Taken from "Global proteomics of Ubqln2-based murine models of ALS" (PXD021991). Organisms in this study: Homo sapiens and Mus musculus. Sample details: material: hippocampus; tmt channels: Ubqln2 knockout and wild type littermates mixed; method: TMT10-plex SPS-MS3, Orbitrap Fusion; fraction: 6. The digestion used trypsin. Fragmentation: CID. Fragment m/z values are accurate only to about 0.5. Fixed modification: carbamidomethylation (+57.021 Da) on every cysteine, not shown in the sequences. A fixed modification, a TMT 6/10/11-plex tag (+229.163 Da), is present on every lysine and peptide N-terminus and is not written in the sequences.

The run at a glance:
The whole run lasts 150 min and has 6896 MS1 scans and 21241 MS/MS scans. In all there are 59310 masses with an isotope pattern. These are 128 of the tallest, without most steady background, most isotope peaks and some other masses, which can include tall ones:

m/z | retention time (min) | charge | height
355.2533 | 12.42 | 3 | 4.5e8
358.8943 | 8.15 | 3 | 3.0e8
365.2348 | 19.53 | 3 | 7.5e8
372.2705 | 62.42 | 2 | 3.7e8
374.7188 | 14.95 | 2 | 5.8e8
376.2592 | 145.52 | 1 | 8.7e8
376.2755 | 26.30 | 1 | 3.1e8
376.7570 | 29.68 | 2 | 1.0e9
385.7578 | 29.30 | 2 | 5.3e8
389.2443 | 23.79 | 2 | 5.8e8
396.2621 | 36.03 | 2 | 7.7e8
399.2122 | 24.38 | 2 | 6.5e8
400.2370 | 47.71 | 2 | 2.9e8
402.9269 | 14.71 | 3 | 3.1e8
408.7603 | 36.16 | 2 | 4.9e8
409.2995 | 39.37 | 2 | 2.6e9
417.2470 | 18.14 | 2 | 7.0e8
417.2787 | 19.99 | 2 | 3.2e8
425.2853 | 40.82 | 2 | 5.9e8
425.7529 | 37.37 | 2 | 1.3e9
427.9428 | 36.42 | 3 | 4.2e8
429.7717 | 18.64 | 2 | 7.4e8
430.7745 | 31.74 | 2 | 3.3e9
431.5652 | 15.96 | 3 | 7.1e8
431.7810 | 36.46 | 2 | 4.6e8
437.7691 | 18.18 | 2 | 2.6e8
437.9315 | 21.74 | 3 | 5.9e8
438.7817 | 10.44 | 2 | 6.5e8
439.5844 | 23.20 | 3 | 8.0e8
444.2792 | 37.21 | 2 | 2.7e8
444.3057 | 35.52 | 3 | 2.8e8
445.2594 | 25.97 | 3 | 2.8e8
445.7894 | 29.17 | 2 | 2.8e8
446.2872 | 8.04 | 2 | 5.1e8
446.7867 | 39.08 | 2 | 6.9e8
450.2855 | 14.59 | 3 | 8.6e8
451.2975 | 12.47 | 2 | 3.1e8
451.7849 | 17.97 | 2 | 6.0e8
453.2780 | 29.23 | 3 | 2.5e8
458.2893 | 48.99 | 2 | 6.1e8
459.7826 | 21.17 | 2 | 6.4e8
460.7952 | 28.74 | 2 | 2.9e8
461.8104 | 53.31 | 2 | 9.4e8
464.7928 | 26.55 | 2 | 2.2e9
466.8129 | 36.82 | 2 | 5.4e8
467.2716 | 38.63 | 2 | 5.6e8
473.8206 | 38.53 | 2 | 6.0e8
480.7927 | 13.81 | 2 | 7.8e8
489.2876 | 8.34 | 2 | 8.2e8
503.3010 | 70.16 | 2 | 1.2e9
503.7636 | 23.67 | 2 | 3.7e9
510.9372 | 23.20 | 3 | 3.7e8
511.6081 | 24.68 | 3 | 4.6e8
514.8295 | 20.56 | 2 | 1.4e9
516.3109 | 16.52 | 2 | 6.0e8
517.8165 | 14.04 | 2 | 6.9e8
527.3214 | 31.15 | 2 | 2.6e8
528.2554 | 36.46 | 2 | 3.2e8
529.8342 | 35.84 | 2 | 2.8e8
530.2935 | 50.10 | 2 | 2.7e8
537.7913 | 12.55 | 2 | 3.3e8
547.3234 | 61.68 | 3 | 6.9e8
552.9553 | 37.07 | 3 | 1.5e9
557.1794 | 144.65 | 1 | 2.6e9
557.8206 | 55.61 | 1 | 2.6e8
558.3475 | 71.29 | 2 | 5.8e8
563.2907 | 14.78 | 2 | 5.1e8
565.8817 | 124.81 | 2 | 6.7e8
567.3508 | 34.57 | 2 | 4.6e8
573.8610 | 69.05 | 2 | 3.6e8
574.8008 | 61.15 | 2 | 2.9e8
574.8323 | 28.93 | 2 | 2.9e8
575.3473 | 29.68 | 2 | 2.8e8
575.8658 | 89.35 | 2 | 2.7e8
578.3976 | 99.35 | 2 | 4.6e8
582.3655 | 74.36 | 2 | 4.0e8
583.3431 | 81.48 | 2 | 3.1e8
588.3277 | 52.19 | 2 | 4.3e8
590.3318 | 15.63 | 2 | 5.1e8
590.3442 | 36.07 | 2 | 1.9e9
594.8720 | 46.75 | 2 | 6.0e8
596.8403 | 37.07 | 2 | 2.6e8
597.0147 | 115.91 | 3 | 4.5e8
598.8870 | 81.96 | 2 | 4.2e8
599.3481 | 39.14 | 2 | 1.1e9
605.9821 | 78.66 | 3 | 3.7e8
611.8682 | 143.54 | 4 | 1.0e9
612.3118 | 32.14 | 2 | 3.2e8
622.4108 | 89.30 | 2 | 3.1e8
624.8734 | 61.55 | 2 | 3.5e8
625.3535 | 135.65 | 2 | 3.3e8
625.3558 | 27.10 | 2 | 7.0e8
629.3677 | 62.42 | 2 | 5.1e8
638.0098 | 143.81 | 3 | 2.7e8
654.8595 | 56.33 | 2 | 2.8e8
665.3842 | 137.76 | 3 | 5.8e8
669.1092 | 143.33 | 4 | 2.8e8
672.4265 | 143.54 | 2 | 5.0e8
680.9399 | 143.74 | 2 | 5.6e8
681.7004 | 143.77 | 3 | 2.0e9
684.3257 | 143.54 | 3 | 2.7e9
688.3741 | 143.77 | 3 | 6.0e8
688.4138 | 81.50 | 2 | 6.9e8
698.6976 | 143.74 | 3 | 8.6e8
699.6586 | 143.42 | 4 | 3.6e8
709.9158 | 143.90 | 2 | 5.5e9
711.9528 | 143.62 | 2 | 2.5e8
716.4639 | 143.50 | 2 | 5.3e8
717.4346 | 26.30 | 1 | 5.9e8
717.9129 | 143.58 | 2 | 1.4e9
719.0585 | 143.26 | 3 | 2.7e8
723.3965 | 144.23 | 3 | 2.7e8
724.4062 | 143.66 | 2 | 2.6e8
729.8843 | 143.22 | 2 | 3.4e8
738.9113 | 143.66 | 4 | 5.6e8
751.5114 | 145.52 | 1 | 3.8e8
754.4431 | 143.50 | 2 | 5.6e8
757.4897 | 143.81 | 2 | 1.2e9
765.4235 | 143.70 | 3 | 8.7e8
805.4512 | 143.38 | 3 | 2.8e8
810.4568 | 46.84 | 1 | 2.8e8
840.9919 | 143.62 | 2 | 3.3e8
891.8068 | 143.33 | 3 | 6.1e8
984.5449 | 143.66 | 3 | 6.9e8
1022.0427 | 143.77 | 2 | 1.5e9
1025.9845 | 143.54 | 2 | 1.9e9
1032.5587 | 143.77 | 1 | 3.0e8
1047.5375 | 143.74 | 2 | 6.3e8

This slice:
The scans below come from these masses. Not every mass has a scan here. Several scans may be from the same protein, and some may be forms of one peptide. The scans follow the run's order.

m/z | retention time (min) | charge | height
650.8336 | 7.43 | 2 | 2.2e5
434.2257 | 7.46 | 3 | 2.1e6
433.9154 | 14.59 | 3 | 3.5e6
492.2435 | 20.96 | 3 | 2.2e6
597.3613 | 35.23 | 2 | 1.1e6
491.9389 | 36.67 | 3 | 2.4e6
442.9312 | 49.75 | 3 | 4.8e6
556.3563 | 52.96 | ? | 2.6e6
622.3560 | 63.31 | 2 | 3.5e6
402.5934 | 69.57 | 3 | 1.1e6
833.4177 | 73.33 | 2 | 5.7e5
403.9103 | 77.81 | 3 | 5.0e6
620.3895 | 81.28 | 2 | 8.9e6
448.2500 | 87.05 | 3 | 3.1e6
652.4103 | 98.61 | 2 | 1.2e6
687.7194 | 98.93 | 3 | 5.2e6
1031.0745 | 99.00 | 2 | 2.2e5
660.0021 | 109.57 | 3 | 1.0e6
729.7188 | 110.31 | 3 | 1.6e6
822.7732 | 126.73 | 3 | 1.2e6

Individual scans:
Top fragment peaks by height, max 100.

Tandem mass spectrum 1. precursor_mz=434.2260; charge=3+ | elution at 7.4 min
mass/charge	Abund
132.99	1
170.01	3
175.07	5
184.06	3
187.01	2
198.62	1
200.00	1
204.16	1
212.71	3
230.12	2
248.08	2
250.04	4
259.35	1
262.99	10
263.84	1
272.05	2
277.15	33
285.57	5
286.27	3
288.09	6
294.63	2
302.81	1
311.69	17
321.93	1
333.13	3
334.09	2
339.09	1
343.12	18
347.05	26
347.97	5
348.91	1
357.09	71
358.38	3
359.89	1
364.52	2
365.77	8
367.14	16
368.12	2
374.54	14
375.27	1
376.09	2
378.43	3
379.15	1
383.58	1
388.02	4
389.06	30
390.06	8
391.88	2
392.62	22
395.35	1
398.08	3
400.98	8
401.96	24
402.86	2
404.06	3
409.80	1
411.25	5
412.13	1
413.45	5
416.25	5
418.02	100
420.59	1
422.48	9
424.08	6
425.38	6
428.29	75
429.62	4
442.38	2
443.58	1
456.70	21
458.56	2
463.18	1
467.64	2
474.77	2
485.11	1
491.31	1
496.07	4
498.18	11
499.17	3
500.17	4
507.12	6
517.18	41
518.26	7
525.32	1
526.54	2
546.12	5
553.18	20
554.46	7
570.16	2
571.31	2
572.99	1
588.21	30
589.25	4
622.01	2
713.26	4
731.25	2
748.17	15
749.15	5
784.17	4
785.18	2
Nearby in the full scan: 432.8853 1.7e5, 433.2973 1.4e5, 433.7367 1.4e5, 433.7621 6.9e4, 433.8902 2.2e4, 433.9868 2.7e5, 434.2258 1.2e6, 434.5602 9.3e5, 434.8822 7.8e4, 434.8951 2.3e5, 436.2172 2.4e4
Assignments:
428.29 → p-H2O^3
357.09 → b4^2
517.18 → y4
277.15 → b3^2
588.21 → y5
389.06 → y3
392.62 → b5^2
456.70 → b6^2
553.18 → b3
367.14 → b1
748.17 → y6
374.54 → y6^2
498.18 → b7-H2O^2
390.06 → y3 13C
518.26 → y4 13C
424.08 → b2
288.09 → y2
507.12 → b7^2
749.15 → y6 13C
175.07 → y1
589.25 → y5 13C
784.17 → b5
713.26 → b4
785.18 → b5 13C
467.64 → y8^2
368.12 → b1 13C
Top hit: HGECAQTIR, confident
Protein: Phospholipase A-2-activating protein (Plaa, P27612)

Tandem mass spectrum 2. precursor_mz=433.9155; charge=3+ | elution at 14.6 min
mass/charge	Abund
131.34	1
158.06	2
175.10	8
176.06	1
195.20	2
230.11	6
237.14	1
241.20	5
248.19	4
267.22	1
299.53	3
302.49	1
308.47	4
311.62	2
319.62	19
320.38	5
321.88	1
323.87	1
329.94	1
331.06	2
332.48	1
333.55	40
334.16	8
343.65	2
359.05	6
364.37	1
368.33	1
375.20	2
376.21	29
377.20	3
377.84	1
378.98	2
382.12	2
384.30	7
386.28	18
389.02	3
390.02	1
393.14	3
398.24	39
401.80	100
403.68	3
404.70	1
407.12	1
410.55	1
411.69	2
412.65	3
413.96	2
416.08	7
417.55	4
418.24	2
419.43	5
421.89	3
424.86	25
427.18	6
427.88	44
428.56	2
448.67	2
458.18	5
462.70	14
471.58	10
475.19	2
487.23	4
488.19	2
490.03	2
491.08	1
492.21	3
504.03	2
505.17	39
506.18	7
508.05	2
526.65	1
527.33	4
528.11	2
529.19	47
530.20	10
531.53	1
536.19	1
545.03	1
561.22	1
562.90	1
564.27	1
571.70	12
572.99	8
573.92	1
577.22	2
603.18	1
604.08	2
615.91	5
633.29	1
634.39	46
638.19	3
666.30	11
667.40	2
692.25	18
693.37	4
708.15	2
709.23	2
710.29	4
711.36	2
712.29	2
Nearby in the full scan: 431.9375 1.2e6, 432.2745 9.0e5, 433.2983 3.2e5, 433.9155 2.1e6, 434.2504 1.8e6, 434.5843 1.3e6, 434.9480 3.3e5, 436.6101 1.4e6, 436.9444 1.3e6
Assignments:
529.19 → b3
634.39 → y3
427.88 → p-H2O^3
333.55 → b4^2
398.24 → b5^2
505.17 → y2
376.21 → y1
386.28 → y4^2
666.30 → b4
471.58 → y6^2
530.20 → b3 13C
506.18 → y2 13C
359.05 → b1
458.18 → b2
487.23 → y2-H2O
377.20 → y1 13C
667.40 → b4 13C
Top hit: EVAHEEK, confident
Protein: A-kinase anchor protein 13 (Akap13, E9Q394)

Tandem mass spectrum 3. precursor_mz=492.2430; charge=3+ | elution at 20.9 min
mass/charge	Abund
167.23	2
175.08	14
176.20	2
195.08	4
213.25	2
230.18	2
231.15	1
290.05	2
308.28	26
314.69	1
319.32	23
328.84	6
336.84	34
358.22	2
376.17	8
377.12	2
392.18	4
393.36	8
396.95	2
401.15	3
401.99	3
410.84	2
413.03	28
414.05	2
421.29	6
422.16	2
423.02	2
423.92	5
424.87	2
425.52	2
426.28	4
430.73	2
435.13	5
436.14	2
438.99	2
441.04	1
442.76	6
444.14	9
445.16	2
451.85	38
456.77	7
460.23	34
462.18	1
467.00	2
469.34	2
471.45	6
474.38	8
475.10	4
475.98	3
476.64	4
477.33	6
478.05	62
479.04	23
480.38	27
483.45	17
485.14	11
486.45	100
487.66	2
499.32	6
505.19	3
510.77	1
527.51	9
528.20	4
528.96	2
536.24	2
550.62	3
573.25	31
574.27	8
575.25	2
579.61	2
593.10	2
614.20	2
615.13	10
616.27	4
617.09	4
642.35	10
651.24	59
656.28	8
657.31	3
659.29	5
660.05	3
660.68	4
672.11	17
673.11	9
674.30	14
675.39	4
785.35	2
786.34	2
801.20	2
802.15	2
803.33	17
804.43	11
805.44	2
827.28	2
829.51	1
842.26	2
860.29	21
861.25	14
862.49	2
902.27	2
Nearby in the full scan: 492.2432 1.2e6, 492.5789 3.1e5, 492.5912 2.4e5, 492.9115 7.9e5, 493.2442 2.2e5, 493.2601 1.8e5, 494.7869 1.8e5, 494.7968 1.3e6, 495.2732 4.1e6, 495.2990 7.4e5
Assignments:
486.45 → p-H2O^3
478.05 → y4
651.24 → b10^2
451.85 → y8^2
336.84 → y6^2
573.25 → b3
308.28 → y5^2
479.04 → y4 13C
860.29 → b6
672.11 → y6
803.33 → b5
674.30 → b4
175.08 → y1
861.25 → b6 13C
804.43 → b5 13C
615.13 → y5
444.14 → b2
673.11 → y6 13C
527.51 → b8^2
574.27 → b3 13C
656.28 → b4-H2O
616.27 → y5 13C
675.39 → b4 13C
401.15 → y7^2
657.31 → b4-H2O 13C
785.35 → b5-H2O
445.16 → b2 13C
801.20 → y7
902.27 → y8
Top hit: TLETEGHGMDR, confident
Protein: Signal-induced proliferation-associated 1-like protein 1 (Sipa1l1, Q8C0T5)

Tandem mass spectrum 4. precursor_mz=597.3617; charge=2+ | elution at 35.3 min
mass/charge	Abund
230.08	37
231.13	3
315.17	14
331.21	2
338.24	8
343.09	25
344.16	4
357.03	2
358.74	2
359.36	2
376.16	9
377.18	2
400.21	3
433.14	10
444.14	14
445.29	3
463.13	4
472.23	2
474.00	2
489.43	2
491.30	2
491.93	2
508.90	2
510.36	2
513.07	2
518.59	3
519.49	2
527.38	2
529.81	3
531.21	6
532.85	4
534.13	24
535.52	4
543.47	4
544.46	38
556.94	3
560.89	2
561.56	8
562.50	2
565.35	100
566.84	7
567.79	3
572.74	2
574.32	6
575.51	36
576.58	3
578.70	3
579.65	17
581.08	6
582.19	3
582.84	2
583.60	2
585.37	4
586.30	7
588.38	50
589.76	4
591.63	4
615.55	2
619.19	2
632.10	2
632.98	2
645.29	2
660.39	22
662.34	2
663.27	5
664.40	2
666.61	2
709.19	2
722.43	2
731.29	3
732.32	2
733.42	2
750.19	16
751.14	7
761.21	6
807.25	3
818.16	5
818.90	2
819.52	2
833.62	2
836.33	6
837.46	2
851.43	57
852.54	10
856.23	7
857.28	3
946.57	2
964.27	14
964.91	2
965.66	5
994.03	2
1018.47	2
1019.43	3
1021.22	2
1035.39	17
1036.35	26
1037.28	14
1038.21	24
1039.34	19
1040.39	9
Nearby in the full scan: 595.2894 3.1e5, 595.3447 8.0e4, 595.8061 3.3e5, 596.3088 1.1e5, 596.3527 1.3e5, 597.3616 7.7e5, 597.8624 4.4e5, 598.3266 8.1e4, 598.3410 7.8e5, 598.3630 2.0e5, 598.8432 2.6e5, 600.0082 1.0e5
Assignments:
851.43 → y6
588.38 → p-H2O^2
343.09 → b1
534.13 → y3
660.39 → b4
750.19 → y5
444.14 → b2
315.17 → a1
852.54 → y6 13C
433.14 → y2
376.16 → y1
751.14 → y5 13C
761.21 → b5
531.21 → b3
818.16 → b6
663.27 → y4
445.29 → b2 13C
664.40 → y4 13C
645.29 → y4-H2O
377.18 → y1 13C
Top hit: ITSETGK, confident
Protein: Serum response factor (Srf, Q9JM73)

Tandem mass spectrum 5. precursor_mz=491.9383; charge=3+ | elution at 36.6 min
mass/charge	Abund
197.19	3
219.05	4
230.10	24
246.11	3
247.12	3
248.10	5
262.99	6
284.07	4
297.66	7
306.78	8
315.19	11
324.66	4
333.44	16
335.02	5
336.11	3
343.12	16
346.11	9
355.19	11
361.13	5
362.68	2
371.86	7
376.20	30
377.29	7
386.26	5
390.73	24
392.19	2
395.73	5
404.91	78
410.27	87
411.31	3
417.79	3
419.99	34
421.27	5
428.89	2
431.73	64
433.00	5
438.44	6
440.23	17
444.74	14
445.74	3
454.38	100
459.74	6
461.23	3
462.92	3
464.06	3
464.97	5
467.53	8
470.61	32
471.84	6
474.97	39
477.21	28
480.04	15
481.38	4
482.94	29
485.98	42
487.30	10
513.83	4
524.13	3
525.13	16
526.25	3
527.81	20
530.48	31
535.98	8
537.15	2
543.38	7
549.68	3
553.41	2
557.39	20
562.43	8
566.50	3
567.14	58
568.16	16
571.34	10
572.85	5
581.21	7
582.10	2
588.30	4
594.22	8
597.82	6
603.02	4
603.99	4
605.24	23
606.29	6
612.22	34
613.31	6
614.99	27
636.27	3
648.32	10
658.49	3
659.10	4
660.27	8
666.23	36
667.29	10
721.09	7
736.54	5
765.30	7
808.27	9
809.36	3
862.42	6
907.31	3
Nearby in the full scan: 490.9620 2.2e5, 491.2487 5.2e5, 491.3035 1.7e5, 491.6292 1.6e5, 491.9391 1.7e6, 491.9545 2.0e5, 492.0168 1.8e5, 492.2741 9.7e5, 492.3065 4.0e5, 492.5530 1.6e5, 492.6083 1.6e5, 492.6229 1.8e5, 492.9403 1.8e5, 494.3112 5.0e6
Assignments:
454.38 → b7^2
404.91 → b6^2
431.73 → y8^2
567.14 → y5
485.98 → p-H2O^3
474.97 → y9^2
666.23 → y6
419.99 → y4
612.22 → b4
614.99 → b10^2
527.81 → b8^2
568.16 → y5 13C
525.13 → b3
333.44 → y6^2
355.19 → b5^2
571.34 → b9^2
667.29 → y6 13C
808.27 → b6
306.78 → b4^2
594.22 → b4-H2O
765.30 → y7
613.31 → b4 13C
862.42 → y8
907.31 → b7
246.11 → y2
526.25 → b3 13C
809.36 → b6 13C
Top hit: HSASPVVFSSAR, confident
Protein: Signal-induced proliferation-associated 1-like protein 1 (Sipa1l1, Q8C0T5)

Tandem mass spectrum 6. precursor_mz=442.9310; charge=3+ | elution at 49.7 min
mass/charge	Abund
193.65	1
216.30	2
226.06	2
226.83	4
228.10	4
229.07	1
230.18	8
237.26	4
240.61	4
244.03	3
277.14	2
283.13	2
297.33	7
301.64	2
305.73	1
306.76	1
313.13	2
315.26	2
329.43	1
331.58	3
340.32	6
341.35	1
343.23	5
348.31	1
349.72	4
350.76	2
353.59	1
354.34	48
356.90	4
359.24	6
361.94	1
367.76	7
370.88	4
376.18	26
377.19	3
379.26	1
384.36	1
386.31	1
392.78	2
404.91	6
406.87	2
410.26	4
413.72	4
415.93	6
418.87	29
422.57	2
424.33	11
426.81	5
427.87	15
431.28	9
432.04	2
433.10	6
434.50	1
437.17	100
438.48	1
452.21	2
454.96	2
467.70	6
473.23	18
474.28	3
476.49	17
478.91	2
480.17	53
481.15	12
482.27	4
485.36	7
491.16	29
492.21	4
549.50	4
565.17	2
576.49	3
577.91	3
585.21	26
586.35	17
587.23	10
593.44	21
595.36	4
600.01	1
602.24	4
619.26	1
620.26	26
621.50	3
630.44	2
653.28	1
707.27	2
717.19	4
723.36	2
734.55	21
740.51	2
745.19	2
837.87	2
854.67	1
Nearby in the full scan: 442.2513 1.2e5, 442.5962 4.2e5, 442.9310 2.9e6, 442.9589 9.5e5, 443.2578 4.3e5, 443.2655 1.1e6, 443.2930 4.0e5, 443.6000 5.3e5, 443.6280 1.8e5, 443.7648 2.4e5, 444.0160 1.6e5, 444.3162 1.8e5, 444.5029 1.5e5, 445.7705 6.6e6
Assignments:
437.17 → p-H2O^3
480.17 → b2
354.34 → b4^2
418.87 → b5^2
491.16 → y2
620.26 → y3
376.18 → y1
734.55 → y4
593.44 → b3
473.23 → y2-H2O
476.49 → b6^2
481.15 → b2 13C
424.33 → y5^2
367.76 → y4^2
343.23 → b1
492.21 → y2 13C
602.24 → y3-H2O
377.19 → y1 13C
452.21 → a2
315.26 → a1
Top hit: IHINEDK, confident
Protein: Vacuolar protein sorting 13D (Vps13d, B1ART2)

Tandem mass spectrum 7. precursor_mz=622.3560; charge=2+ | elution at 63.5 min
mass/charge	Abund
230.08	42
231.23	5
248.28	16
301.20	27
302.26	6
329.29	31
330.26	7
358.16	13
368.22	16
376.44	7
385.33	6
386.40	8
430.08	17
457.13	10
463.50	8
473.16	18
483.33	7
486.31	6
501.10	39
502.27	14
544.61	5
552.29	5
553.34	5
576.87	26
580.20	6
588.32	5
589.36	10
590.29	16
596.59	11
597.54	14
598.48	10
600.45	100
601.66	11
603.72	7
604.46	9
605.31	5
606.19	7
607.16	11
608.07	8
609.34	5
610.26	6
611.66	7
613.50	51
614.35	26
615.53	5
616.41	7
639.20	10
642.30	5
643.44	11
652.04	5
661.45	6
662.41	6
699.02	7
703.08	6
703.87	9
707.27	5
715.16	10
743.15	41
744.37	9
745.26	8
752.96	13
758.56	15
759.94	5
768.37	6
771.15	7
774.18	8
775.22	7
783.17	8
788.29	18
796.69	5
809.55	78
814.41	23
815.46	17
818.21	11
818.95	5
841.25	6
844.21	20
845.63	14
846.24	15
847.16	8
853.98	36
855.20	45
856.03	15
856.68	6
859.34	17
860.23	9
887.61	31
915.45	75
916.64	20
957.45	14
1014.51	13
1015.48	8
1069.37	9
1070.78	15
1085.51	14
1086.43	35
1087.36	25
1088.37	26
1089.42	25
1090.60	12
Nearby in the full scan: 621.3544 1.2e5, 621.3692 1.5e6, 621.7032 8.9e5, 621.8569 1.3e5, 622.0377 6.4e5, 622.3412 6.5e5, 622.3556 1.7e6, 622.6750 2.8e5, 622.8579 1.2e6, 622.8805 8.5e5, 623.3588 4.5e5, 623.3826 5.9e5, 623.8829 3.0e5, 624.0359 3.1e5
Assignments:
915.45 → y8
613.50 → p-H2O^2
743.15 → y6
501.10 → b3
329.29 → b1
301.20 → a1
814.41 → y7
916.64 → y8 13C
473.16 → a3
859.34 → b6
430.08 → b2
368.22 → y3-NH3
502.27 → b3 13C
1069.37 → b8
860.23 → b6 13C
483.33 → b3-H2O
385.33 → y3
580.20 → b4-H2O
841.25 → b6-H2O
486.31 → y4
Top hit: VTAPCTPLR, confident
Protein: PH and SEC7 domain-containing protein 1 (Psd, Q5DTT2)

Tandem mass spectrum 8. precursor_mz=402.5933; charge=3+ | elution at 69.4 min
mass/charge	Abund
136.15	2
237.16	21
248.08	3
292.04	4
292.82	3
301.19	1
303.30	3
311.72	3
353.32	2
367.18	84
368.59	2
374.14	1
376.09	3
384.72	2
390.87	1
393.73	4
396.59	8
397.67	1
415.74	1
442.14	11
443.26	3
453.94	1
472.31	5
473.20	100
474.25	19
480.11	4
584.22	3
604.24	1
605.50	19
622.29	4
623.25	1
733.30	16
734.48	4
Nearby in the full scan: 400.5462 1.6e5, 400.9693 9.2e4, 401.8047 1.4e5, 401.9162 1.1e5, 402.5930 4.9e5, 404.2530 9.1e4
Assignments: none
Top hit: no confident match

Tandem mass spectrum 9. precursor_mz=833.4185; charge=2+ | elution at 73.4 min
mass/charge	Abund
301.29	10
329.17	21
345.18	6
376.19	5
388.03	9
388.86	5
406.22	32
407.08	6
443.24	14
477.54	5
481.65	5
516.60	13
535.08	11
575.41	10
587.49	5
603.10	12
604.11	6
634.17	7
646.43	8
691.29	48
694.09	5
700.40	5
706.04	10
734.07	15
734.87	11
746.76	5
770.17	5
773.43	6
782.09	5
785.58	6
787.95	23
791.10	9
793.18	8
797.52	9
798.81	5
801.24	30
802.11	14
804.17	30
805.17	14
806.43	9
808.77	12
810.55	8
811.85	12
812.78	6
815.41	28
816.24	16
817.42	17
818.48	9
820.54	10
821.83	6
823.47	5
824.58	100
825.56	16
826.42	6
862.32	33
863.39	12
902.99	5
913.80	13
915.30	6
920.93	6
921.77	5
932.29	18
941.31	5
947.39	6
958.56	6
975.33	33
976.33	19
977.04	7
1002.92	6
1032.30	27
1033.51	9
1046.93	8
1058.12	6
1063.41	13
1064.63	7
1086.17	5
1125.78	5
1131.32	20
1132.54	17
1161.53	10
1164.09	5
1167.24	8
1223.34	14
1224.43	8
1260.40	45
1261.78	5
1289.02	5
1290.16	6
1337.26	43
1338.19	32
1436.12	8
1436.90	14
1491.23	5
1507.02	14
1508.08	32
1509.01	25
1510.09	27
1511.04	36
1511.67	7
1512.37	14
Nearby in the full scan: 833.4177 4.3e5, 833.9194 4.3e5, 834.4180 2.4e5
Assignments:
824.58 → p-H2O^2
691.29 → y7
1260.40 → b9
1337.26 → y12
975.33 → b6
862.32 → b5
406.22 → y4
1338.19 → y12 13C
804.17 → y8
1032.30 → b7
329.17 → b1
1131.32 → b8
976.33 → b6 13C
932.29 → y9
734.07 → b4
805.17 → y8 13C
1223.34 → y11
443.24 → b2
1063.41 → y10
863.39 → b5 13C
603.10 → b3
535.08 → y5
706.04 → a4
388.03 → y4-H2O
1224.43 → y11 13C
634.17 → y6
947.39 → a6
915.30 → y9-NH3
604.11 → b3 13C
407.08 → y4 13C
Top hit: VNCMQLGVESSGR, confident
Protein: Vacuolar protein sorting 13D (Vps13d, B1ART2)

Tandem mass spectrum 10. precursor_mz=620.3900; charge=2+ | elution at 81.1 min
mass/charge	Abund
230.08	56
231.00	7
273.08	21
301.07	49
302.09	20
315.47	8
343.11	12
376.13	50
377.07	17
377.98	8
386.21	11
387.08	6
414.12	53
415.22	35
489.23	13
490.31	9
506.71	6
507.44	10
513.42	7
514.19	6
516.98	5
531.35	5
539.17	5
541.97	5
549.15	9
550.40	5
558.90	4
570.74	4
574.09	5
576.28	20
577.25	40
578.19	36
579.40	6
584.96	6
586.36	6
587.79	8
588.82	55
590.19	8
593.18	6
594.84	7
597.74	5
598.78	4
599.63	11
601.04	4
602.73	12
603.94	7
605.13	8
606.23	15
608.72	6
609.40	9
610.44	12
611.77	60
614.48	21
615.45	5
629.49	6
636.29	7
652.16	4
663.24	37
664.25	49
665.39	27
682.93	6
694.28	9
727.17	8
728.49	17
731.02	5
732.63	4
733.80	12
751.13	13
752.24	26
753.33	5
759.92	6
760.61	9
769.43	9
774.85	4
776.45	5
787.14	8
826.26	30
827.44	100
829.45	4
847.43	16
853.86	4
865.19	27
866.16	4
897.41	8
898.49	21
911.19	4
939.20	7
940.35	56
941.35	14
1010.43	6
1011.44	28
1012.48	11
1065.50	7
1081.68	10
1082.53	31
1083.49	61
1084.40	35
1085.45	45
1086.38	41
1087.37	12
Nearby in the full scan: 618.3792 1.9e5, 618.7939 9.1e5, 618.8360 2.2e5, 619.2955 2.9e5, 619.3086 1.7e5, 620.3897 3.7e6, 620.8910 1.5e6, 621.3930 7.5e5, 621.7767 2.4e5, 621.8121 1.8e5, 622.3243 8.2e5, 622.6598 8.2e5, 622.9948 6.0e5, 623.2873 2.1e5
Assignments:
414.12 → b2
376.13 → y1
664.25 → b4
301.07 → b1
577.25 → b3
663.24 → y4
826.26 → y5
665.39 → b4 13C
273.08 → a1
576.28 → y3
377.07 → y1 13C
489.23 → y2
386.21 → a2
549.15 → a3
636.29 → a4
Top hit: ALYSSIK, fairly confident; or ALYSSLK, doubtful
Protein: PH and SEC7 domain-containing protein 1 (Psd, Q5DTT2) (or a close relative)

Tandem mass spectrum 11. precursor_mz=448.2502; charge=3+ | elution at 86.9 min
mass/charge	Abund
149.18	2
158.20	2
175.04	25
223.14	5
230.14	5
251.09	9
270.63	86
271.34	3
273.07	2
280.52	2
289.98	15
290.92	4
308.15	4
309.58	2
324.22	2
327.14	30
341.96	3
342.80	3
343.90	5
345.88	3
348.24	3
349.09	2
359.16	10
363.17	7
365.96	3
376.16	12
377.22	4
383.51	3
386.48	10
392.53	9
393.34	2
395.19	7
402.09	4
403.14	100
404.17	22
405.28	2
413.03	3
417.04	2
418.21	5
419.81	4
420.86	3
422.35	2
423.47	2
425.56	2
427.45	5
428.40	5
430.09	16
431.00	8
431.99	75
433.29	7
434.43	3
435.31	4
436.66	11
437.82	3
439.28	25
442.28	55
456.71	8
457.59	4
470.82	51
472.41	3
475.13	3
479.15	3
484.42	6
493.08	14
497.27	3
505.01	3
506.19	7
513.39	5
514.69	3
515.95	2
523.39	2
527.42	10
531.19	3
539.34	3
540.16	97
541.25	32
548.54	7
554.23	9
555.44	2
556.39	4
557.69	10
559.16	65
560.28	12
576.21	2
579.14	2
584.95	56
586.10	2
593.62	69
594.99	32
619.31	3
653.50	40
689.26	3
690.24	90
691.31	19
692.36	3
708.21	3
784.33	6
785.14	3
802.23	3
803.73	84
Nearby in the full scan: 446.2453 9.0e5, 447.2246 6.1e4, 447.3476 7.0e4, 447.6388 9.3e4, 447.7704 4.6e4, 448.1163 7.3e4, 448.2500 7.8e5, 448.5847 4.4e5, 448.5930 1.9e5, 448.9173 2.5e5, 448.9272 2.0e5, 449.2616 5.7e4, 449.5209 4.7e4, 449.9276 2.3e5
Assignments:
403.14 → y3
540.16 → y4
690.24 → b4
270.63 → y4^2
559.16 → b3
584.95 → b8^2
442.28 → p-H2O^3
470.82 → b6^2
653.50 → y5
541.25 → y4 13C
327.14 → y5^2
175.04 → y1
404.17 → y3 13C
691.31 → b4 13C
289.98 → y2
493.08 → y8^2
560.28 → b3 13C
527.42 → b7^2
359.16 → b1
392.53 → y6^2
784.33 → y6
785.14 → y6 13C
Top hit: ESLMLHLDR, confident
Protein: Signal-induced proliferation-associated 1-like protein 1 (Sipa1l1, Q8C0T5)

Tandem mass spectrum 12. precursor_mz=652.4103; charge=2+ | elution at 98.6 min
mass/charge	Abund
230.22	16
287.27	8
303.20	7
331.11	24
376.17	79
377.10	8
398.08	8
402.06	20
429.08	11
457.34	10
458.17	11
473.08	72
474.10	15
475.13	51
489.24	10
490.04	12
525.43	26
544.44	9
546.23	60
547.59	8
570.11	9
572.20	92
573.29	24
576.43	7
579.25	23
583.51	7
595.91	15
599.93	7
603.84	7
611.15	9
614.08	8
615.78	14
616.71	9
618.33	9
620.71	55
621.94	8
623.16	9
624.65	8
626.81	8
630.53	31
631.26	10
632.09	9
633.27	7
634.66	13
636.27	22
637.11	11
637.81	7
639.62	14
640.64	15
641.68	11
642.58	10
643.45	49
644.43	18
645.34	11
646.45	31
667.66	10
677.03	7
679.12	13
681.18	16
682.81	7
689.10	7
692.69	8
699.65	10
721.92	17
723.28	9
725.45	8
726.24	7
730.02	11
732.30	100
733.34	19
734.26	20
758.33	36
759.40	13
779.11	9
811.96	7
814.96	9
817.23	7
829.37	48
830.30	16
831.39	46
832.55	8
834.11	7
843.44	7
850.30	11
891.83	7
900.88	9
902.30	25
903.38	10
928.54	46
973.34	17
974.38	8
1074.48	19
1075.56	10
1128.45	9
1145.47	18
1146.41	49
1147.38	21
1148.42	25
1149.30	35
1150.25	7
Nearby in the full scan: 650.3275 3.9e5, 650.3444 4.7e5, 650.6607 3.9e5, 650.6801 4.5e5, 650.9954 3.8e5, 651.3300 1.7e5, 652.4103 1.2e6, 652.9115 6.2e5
Assignments:
732.30 → y4
572.20 → b4
376.17 → y1
473.08 → b3
546.23 → y3
475.13 → y2
643.45 → p-H2O^2
829.37 → b6
831.39 → y5
928.54 → b7
758.33 → b5
902.30 → y6
573.29 → b4 13C
331.11 → b1
402.06 → b2
733.34 → y4 13C
973.34 → y7
830.30 → b6 13C
474.10 → b3 13C
759.40 → b5 13C
458.17 → y2-NH3
903.38 → y6 13C
377.10 → y1 13C
832.55 → y5 13C
974.38 → y7 13C
303.20 → a1
Top hit: TAAVWAVK, confident
Protein: Phospholipase A-2-activating protein (Plaa, P27612)

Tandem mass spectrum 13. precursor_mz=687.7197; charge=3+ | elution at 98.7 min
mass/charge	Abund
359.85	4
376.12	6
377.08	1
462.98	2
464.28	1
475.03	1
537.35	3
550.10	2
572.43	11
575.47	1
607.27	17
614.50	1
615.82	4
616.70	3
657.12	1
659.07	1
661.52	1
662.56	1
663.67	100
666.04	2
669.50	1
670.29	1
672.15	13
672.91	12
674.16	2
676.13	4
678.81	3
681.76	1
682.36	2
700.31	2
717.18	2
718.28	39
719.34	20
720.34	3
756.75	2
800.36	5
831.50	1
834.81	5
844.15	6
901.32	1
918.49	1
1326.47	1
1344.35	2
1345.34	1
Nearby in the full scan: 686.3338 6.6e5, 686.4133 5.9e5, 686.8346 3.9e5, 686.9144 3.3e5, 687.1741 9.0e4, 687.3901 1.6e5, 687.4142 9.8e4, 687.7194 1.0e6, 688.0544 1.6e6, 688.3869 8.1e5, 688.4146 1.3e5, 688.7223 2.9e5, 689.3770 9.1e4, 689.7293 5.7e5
Assignments:
663.67 → b11-H2O^2
718.28 → y5
719.34 → y5 13C
607.27 → b10-H2O^2 or b10-NH3^2
672.15 → b11^2
572.43 → b9^2
376.12 → y1
800.36 → b14^2
359.85 → y5^2
462.98 → y2
756.75 → b13^2
377.08 → y1 13C
Top hit: QQEVVMAGASLPASSK, confident
Protein: Golgi resident protein GCP60 (Acbd3, Q8BMP6)

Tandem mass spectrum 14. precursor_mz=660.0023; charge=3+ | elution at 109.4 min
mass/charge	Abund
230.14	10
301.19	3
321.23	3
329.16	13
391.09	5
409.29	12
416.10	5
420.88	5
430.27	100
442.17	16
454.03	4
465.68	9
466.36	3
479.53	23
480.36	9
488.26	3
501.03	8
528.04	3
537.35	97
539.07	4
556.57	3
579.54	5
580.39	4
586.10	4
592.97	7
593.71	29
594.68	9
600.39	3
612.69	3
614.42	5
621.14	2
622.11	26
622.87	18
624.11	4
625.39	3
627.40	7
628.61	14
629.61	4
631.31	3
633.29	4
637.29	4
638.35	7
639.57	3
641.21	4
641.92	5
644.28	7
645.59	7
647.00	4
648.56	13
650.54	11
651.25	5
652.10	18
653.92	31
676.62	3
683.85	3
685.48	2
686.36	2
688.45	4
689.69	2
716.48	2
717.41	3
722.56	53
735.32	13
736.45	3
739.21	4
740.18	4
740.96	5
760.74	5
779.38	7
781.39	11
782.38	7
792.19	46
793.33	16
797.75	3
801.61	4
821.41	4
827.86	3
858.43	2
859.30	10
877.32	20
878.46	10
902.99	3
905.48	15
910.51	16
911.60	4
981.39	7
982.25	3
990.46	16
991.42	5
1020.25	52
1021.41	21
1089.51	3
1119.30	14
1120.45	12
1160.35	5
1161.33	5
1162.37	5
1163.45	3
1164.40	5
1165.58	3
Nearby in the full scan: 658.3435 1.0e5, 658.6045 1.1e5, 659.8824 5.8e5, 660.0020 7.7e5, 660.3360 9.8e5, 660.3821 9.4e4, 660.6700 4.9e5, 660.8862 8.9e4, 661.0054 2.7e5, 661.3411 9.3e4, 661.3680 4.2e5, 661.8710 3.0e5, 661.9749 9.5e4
Assignments:
430.27 → b5^2
537.35 → b7^2
722.56 → b4
1020.25 → y8
792.19 → y6
653.92 → p-H2O^3
593.71 → b8^2
622.11 → b9^2
1021.41 → y8 13C
905.48 → y7
1119.30 → y9
628.61 → y10^2
735.32 → y5
1120.45 → y9 13C
859.30 → b5
501.03 → y3
736.45 → y5 13C
Top hit: YTVEHVDLGAYYYR, confident
Protein: Signal-induced proliferation-associated 1-like protein 1 (Sipa1l1, Q8C0T5)

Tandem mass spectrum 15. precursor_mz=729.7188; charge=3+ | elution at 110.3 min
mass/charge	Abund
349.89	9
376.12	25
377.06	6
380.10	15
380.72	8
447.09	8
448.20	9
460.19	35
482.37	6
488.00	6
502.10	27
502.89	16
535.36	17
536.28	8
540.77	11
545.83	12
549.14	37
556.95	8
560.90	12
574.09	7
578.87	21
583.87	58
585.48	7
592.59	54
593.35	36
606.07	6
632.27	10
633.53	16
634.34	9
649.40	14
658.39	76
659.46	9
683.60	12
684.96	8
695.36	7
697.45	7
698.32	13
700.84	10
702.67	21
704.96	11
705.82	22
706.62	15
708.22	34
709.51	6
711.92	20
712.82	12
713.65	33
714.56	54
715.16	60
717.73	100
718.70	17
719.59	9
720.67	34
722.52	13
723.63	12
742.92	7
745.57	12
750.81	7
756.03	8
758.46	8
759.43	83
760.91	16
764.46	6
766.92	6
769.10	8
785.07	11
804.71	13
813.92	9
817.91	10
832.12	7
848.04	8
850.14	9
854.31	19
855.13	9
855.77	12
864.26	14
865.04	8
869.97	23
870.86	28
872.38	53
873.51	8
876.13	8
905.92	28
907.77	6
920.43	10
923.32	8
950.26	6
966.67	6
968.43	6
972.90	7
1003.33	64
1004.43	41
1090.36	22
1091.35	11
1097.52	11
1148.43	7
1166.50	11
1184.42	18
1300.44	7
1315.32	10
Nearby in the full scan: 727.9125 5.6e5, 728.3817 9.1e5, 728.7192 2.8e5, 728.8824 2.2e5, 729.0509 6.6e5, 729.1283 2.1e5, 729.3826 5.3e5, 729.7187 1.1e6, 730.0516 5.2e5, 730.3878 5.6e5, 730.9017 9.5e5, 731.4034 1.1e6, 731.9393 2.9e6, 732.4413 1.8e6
Assignments:
759.43 → y7
658.39 → y12^2
1003.33 → y9
715.16 → b11^2
583.87 → b9-H2O^2
592.59 → b9^2
872.38 → b6
1004.43 → y9 13C
549.14 → b8^2
460.19 → y4
905.92 → y17^2
502.10 → y9^2
1090.36 → y10
854.31 → b6-H2O
1184.42 → b9
864.26 → b14^2
698.32 → b4
545.83 → y10^2
745.57 → y14^2
1091.35 → y10 13C
1097.52 → b8
349.89 → b4^2
813.92 → b13^2
855.13 → b6-H2O 13C
873.51 → b6 13C
Top hit: FHALSSPQSPFPTTPTSR, confident
Protein: Signal-induced proliferation-associated 1-like protein 1 (Sipa1l1, Q8C0T5)

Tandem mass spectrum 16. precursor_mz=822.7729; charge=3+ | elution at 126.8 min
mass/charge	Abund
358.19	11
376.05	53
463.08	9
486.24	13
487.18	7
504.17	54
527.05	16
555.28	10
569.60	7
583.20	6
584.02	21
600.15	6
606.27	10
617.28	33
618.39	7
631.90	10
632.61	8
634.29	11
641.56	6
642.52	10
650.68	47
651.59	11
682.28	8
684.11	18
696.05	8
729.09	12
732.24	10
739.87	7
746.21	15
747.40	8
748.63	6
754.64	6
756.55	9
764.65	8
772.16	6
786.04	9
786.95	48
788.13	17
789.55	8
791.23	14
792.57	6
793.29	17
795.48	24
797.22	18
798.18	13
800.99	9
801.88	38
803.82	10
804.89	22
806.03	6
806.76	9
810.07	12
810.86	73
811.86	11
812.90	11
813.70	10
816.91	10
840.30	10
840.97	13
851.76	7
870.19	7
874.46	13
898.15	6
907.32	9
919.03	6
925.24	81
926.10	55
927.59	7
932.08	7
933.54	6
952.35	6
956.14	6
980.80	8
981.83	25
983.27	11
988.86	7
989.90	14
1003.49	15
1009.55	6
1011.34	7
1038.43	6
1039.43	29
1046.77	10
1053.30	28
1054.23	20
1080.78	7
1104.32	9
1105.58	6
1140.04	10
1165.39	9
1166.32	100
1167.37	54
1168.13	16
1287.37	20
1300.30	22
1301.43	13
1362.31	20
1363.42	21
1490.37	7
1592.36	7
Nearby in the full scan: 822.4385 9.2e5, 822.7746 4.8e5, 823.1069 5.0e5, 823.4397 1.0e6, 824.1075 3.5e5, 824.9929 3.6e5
Assignments:
1166.32 → b8
925.24 → b14^2
1167.37 → b8 13C
504.17 → y2
376.05 → y1
650.68 → y9^2
617.28 → y3
1053.30 → b7
981.83 → b15^2
584.02 → b8^2
1054.23 → b7 13C
797.22 → b12^2
1003.49 → y6
746.21 → y4
874.46 → y5
816.91 → p-H2O^3
732.24 → b11^2
1104.32 → y7
747.40 → y4 13C
696.05 → b4
618.39 → y3 13C
851.76 → b13-H2O^2
600.15 → y3-NH3
Top hit: SSYEVEELPVTEQELQK, confident
Protein: Vacuolar protein sorting 13D (Vps13d, B1ART2)

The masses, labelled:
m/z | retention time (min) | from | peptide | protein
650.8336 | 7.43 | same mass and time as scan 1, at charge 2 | HGECAQTIR | Plaa
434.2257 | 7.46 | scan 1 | HGECAQTIR | Plaa
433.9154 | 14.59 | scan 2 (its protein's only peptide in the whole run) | EVAHEEK | Akap13 (rests on one peptide)
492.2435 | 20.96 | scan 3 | TLETEGHGMDR | Sipa1l1
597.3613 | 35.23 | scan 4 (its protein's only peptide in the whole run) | ITSETGK | Srf (rests on one peptide)
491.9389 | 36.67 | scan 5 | HSASPVVFSSAR | Sipa1l1
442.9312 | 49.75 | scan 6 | IHINEDK | Vps13d
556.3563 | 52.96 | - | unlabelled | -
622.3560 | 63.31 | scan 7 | VTAPCTPLR | Psd
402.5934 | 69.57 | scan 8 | unlabelled | -
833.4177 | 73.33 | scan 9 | VNCMQLGVESSGR | Vps13d
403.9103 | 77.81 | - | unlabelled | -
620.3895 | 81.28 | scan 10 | ALYSSIK | Psd (or a close relative)
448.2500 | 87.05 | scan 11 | ESLMLHLDR | Sipa1l1
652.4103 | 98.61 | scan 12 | TAAVWAVK | Plaa
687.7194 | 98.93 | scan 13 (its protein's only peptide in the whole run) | QQEVVMAGASLPASSK | Acbd3 (rests on one peptide)
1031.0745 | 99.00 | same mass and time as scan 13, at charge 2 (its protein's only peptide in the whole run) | QQEVVMAGASLPASSK | Acbd3 (rests on one peptide)
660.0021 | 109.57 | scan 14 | YTVEHVDLGAYYYR | Sipa1l1
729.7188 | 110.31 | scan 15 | FHALSSPQSPFPTTPTSR | Sipa1l1
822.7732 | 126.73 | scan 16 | SSYEVEELPVTEQELQK | Vps13d

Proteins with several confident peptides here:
- Scans 1 and 12: 2 peptides of Phospholipase A-2-activating protein (Plaa, P27612). These scans cover residues 151-158 and 260-268 of its 794 residues.
- Scans 3, 5, 11, 14 and 15: 5 peptides of Signal-induced proliferation-associated 1-like protein 1 (Sipa1l1, Q8C0T5). These scans cover residues 468-476, 480-493, 1355-1365, 1409-1420 and 1539-1556 of its 1782 residues.
- Scans 6, 9 and 16: 3 peptides of Vacuolar protein sorting 13D (Vps13d, B1ART2). These scans cover residues 885-891, 962-974 and 3803-3819 of its 4390 residues.
- Scans 7 and 10: 2 peptides of PH and SEC7 domain-containing protein 1 (Psd, Q5DTT2). These scans cover residues 63-71 and 698-704 of its 1024 residues. 1 of the peptides could also come from a close relative.